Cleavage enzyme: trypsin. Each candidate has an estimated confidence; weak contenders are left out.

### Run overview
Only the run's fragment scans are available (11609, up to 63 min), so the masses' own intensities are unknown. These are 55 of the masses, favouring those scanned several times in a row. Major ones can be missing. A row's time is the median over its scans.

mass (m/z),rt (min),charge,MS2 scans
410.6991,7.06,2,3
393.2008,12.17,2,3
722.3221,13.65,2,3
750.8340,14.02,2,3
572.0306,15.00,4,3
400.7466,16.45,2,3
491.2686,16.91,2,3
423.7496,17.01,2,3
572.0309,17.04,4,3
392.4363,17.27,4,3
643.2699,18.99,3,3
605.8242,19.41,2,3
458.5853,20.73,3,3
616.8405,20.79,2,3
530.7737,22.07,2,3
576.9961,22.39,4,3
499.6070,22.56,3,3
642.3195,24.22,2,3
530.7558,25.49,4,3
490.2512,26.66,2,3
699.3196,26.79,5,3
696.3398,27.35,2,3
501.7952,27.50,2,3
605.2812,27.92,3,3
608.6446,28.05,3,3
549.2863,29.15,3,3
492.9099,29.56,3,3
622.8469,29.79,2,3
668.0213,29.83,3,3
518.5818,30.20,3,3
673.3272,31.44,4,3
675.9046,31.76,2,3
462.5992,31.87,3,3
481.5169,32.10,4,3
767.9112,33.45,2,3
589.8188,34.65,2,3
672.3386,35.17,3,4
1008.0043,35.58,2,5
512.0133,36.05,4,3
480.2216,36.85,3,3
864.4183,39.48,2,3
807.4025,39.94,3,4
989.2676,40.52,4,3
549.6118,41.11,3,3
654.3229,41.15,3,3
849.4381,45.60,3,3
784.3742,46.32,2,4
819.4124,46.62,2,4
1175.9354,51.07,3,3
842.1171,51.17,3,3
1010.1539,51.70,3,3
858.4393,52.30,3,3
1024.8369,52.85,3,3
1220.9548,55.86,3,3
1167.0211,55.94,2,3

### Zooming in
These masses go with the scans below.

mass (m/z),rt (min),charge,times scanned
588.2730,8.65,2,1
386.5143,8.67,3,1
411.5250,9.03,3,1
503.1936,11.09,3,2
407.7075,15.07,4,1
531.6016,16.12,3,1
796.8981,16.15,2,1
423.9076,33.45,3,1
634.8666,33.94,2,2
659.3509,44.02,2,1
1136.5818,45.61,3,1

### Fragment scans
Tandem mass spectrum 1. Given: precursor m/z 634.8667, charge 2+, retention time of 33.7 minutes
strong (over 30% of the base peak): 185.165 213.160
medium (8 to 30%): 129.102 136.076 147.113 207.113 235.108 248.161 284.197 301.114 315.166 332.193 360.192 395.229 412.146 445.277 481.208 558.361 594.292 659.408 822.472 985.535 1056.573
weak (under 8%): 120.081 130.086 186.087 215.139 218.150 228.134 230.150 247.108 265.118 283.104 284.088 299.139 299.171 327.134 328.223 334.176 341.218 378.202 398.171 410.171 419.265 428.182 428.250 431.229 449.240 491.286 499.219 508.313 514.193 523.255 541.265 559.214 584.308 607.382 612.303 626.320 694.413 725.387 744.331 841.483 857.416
Annotated peaks: y1-H2O at 129.102; y1-NH3 at 130.086; imm(Y) at 136.076; y1 at 147.113; a2 at 185.165; int NA at 186.087; int AY-CO at 207.113; b2 at 213.160; int TL at 215.139; y2 at 218.150; int IN at 228.134; int AY at 235.108; int YT-H2O at 247.108; int YT at 265.118; b3 at 284.197; int YY-CO at 299.139; int INA at 299.171; y3-NH3 at 315.166; int YY at 327.134; int TLI at 328.223; y3 at 332.193; int VAY at 334.176; int LIN at 341.218; int YTL-H2O at 360.192; int YTL at 378.202; int AYY at 398.171; int YYT-H2O at 410.171; int YYT at 428.182; y4-NH3 at 428.250; y4 at 445.277; int YTLI at 491.286; int AYYT at 499.219; int YYTL at 541.265; y5 at 558.361; y6 at 659.408; y7 at 822.472; y8 at 985.535; y9 at 1056.573
Interpretation: LVAYYTLINAK, secure, 99%
Looks chimeric with: QDGQFSVLFTK [z=2] - y2 at 248.161; b3 at 301.114; y3 at 395.229; y4 at 508.313; y5 at 607.382; y6 at 694.413; y7 at 841.483

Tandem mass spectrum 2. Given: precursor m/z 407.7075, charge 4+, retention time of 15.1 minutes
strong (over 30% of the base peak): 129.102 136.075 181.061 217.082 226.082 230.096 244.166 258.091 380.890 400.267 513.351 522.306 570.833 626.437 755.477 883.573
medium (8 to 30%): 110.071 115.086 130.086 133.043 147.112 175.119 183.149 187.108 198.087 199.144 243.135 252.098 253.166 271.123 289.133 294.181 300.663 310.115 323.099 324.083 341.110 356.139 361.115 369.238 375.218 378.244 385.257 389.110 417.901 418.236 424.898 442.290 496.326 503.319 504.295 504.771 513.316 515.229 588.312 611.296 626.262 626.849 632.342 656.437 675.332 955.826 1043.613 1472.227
Annotated peaks: y1-H2O at 129.102; y1-NH3 at 130.086; imm(C(cam)) at 133.043; y1 at 147.112; b2-H2O at 226.082; int PC[Carbamidomethyl]-CO at 230.096; int EI at 243.135; y2 at 244.166; int PC[Carbamidomethyl] at 258.091; int C[Carbamidomethyl]K at 289.133; b3-H2O at 341.110; y6-H2O^2+ at 369.238; y6^2+ at 378.244; y9^3+ at 380.890; y3 at 400.267; y7^2+ at 442.290; y4-NH3 at 496.326; y4 at 513.351; int EPC[Carbamidomethyl]K at 515.229; y8^2+ at 522.306; y9^2+ at 570.833; y5 at 626.437; y6 at 755.477; y7 at 883.573; y8 at 1043.613
Interpretation: ENDEPC[Carbamidomethyl]KEILRPK, secure, 99%

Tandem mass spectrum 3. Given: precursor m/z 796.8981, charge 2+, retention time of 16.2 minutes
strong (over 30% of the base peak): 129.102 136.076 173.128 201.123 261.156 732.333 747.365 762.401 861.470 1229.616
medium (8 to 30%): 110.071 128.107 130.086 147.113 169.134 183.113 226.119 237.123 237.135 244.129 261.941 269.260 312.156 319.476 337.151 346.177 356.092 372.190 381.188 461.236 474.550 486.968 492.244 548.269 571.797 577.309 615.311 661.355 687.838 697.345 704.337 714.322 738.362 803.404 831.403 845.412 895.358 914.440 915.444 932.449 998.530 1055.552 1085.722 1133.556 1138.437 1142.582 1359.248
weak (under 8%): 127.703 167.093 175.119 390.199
Annotated peaks: imm(H) at 110.071; y1-H2O at 129.102; y1-NH3 at 130.086; imm(Y) at 136.076; y1 at 147.113; a2 at 173.128; b2-H2O at 183.113; b2 at 201.123; int HV at 237.135; y2-NH3 at 244.129; y2 at 261.156; b3-H2O at 346.177; y3-H2O at 372.190; int SGHV at 381.188; y3 at 390.199; y4 at 461.236; y5 at 548.269; y11^2+ at 571.797; y12^2+ at 615.311; y6 at 661.355; y13-H2O^2+ at 687.838; a7 at 704.337; b7-H2O at 714.322; b7 at 732.333; y14-H2O^2+ at 738.362; y14^2+ at 747.365; y7 at 762.401; a8 at 803.404; b8 at 831.403; y8 at 861.470; b9-H2O at 914.440; b9-H2O 13C at 915.444; b9 at 932.449; y9 at 998.530; y10 at 1055.552; y11 at 1142.582; y12 at 1229.616
Interpretation: VTYSSGHVTLSAENK, secure, 99%

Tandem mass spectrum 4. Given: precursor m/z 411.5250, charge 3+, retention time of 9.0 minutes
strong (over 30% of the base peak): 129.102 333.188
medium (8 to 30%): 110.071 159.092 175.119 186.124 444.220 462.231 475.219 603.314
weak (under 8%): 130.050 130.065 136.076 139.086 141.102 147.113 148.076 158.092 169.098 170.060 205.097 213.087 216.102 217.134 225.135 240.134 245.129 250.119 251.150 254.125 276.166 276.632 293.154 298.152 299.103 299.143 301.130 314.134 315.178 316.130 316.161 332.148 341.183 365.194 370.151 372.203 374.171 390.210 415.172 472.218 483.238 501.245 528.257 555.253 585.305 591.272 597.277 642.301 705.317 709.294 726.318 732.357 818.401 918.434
Annotated peaks: imm(H) at 110.071; imm(Y) at 136.076; y1-NH3 at 158.092; y1 at 175.119; a2 at 250.119; y2 at 276.166; y3-H2O at 315.178; y3-NH3 at 316.161; y3 at 333.188; int HLN at 365.194; b3 at 415.172; y4-H2O at 444.220; y4 at 462.231; b4 at 528.257; y5 at 591.272; b5 at 642.301; y6 at 705.317; y7 at 818.401
Interpretation: [Carbamidomethyl]-GYHLNEEGTR, uncertain, 50%; or GYH[Carbamidomethyl]LNEEGTR, outside chance, 25%

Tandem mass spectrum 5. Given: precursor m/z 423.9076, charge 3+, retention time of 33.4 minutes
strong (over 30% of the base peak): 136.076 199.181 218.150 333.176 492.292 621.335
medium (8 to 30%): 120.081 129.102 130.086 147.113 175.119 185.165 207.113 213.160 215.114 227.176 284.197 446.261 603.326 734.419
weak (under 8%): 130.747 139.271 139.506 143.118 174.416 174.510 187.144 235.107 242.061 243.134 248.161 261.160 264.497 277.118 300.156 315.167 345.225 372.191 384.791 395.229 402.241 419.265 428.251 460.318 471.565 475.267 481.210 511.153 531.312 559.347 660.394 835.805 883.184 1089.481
Against scan 1, the neutral mass is about 0.98 Da heavier. Recurring here: scan 1's b2, b3, y1 and y2. Moved by the same mass: scan 1's y3 to 333.176, y4 to 446.261, y5 to 559.347, y6 to 660.394.
Annotated peaks: y1-H2O at 129.102; y1-NH3 at 130.086; imm(Y) at 136.076; y1 at 147.113; a2 at 185.165; b2 at 213.160; y2 at 218.150; b3 at 284.197; int IN[Deamidated]A at 300.156; y3-H2O at 315.167; y3 at 333.176; y4-H2O at 428.251; y4 at 446.261; y5 at 559.347; y6 at 660.394
Interpretation: LVAYYTLIN[Deamidated]AK, secure, 99%

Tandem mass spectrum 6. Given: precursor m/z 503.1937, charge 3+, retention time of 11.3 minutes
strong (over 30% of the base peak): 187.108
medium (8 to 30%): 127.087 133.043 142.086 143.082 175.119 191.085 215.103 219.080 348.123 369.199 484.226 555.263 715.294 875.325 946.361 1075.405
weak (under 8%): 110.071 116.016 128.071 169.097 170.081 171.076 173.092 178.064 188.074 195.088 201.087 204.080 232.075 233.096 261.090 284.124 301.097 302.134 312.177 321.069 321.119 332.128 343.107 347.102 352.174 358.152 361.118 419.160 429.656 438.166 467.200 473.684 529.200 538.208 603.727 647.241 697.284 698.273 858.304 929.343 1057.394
Annotated peaks: imm(H) at 110.071; imm(C(cam)) at 133.043; int EA-CO at 173.092; y1 at 175.119; a2 at 187.108; int SM-CO at 191.085; int GH at 195.088; int EA at 201.087; int AC[Carbamidomethyl]-CO at 204.080; b2 at 215.103; int SM at 219.080; int AC[Carbamidomethyl] at 232.075; int ME-CO at 233.096; int ME at 261.090; b3-H2O at 284.124; b3 at 302.134; y2 at 312.177; int C[Carbamidomethyl]C[Carbamidomethyl] at 321.069; int MEA at 332.128; int EAC[Carbamidomethyl]-H2O at 343.107; int C[Carbamidomethyl]AD at 347.102; int SME at 348.123; y3-NH3 at 352.174; y6^2+ at 358.152; int EAC[Carbamidomethyl] at 361.118; y3 at 369.199; int SMEA at 419.160; y7-NH3^2+ at 429.656; y7^2+ at 438.166; y4-NH3 at 467.200; y8^2+ at 473.684; y4 at 484.226; y9-H2O^2+ at 529.200; y9^2+ at 538.208; y5 at 555.263; y10^2+ at 603.727; y11^2+ at 647.241; y6-H2O at 697.284; y6-NH3 at 698.273; y6 at 715.294; y7-NH3 at 858.304; y7 at 875.325; y8-NH3 at 929.343; y8 at 946.361; y9-H2O at 1057.394; y9 at 1075.405
Interpretation: DVSMEAC[Carbamidomethyl]C[Carbamidomethyl]ADGHR, secure, 99%

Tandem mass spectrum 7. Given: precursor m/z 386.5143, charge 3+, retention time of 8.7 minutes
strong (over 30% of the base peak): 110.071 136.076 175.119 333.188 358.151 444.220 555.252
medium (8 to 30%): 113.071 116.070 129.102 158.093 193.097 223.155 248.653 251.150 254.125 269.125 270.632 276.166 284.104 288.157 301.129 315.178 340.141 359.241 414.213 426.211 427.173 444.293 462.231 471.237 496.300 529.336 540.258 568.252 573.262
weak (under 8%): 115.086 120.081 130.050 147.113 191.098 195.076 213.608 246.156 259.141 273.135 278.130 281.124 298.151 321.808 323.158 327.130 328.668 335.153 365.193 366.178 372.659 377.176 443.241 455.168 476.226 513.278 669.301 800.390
Annotated peaks: imm(H) at 110.071; imm(Y) at 136.076; y1-NH3 at 158.093; y1 at 175.119; a2 at 193.097; y4-H2O^2+ at 213.608; int HL-CO at 223.155; int HL at 251.150; y2-NH3 at 259.141; int YH-CO at 273.135; y2 at 276.166; y5-H2O^2+ at 278.130; int YH at 301.129; y3-H2O at 315.178; y3 at 333.188; y6-H2O^2+ at 335.153; b3-H2O at 340.141; b3 at 358.151; int HLN at 365.193; int YHL at 414.213; y4-H2O at 426.211; a4 at 443.241; y4 at 444.220; b4 at 471.237; y5-H2O at 555.252; b5-NH3 at 568.252; y5 at 573.262; y6-H2O at 669.301; y7 at 800.390
Interpretation: GYHLNEE[Dehydrated]GTR, uncertain, 55%; or GYHLNE[Dehydrated]EGTR, outside chance, 30%

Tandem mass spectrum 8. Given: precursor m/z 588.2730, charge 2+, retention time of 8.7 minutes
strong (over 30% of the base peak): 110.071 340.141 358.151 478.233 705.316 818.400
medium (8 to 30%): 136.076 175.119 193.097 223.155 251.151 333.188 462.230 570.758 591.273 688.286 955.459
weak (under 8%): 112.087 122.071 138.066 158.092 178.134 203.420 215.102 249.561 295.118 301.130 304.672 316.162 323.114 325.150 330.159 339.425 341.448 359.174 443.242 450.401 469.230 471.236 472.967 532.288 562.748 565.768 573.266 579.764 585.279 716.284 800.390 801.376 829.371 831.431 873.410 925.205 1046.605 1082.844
Annotated peaks: imm(H) at 110.071; imm(R-NH3) at 112.087; imm(Y) at 136.076; y1-NH3 at 158.092; y1 at 175.119; a2 at 193.097; int HL-CO at 223.155; int HL at 251.151; int YH at 301.130; y3-NH3 at 316.162; a3 at 330.159; y3 at 333.188; b3-H2O at 340.141; b3 at 358.151; a4 at 443.242; y4 at 462.230; y8-H2O^2+ at 469.230; b4 at 471.236; y8^2+ at 478.233; y5-H2O at 573.266; prec-NH3^2+ at 579.764; b5 at 585.279; y5 at 591.273; y6-NH3 at 688.286; y6 at 705.316; y7-H2O at 800.390; y7-NH3 at 801.376; y7 at 818.400; y8 at 955.459
Interpretation: GYHLNEEGTR, secure, 99%

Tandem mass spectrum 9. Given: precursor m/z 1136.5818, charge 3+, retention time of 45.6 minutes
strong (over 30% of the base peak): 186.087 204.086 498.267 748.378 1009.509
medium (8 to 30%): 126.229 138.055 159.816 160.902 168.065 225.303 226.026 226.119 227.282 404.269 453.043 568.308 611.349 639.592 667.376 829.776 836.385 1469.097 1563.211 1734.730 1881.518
Annotated peaks: b2 at 186.087; y4 at 498.267; int PQLTQ at 568.308; y5 at 611.349; int PQLTQV at 667.376; int PWDIHV at 748.378; y8 at 1009.509
Interpretation: ANLGPQLTQVSVLQYGSNTNVDVPWDIHVDK, uncertain, 60%

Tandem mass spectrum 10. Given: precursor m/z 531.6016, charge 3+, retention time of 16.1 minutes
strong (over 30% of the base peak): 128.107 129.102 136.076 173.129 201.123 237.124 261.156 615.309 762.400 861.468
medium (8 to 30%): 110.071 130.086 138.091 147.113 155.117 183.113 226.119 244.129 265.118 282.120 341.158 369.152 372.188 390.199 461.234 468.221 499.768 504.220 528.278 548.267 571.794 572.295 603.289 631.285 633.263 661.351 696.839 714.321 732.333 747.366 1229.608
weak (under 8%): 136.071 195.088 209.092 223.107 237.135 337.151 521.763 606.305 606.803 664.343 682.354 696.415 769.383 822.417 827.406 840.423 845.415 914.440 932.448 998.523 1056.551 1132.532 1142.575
Same neutral mass as scan 3, in a different charge state and at about the same time. Shared peaks include scan 3's y7, y8, y9, y11, y11^2+, y12, y12^2+ and y14^2+.
Annotated peaks: imm(H) at 110.071; y1-H2O at 129.102; y1-NH3 at 130.086; imm(Y) at 136.076; y1 at 147.113; a2 at 173.129; b2-H2O at 183.113; int GH at 195.088; b2 at 201.123; int TY-CO at 237.124; int HV at 237.135; y2-NH3 at 244.129; y2 at 261.156; int TY at 265.118; int SGH at 282.120; int SSGH at 369.152; y3-H2O at 372.188; y3 at 390.199; y4 at 461.234; y9^2+ at 499.768; y10^2+ at 528.278; y5 at 548.267; y11^2+ at 571.794; y11^2+ 13C at 572.295; y12-H2O^2+ at 606.305; y12-H2O^2+ 13C at 606.803; y12^2+ at 615.309; y6 at 661.351; y13^2+ at 696.839; b7-H2O at 714.321; b7 at 732.333; y14^2+ at 747.366; y7 at 762.400; y8 at 861.468; b9-H2O at 914.440; b9 at 932.448; y9 at 998.523; y11 at 1142.575; y12 at 1229.608
Interpretation: VTYSSGHVTLSAENK, secure, 99%

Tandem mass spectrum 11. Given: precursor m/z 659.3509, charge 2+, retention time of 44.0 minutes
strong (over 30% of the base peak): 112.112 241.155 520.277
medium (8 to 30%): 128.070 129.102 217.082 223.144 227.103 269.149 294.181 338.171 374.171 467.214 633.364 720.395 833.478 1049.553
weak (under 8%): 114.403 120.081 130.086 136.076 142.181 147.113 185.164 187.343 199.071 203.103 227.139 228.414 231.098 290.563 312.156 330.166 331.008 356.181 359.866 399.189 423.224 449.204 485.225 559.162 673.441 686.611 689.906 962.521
Annotated peaks: imm(F) at 120.081; a1 at 128.070; y1-H2O at 129.102; y1-NH3 at 130.086; y1 at 147.113; int SE-H2O at 199.071; int SE at 217.082; int PE at 227.103; a2 at 241.155; b2 at 269.149; y2 at 294.181; int LSE-H2O at 312.156; int LSE at 330.166; b3-H2O at 338.171; b3 at 356.181; int PEF at 374.171; y3 at 423.224; b4-H2O at 467.214; b4 at 485.225; y4 at 520.277; y5 at 633.364; y6 at 720.395; y7 at 833.478; y8 at 962.521; y9 at 1049.553
Interpretation: [Delta:H(2)C(2)]-ELSELSLPEFK, probable, 85%

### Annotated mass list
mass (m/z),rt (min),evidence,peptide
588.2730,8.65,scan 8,GYHLNEEGTR
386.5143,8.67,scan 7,GYHLNEE[Dehydrated]GTR (site uncertain)
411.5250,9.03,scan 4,[Carbamidomethyl]-GYHLNEEGTR (only a guess)
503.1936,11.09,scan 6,DVSMEAC[Carbamidomethyl]C[Carbamidomethyl]ADGHR
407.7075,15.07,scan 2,ENDEPC[Carbamidomethyl]KEILRPK
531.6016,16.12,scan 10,VTYSSGHVTLSAENK
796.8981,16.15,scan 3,VTYSSGHVTLSAENK
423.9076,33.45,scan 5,LVAYYTLIN[Deamidated]AK
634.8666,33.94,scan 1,LVAYYTLINAK
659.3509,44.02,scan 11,[Delta:H(2)C(2)]-ELSELSLPEFK
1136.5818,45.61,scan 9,ANLGPQLTQVSVLQYGSNTNVDVPWDIHVDK (uncertain)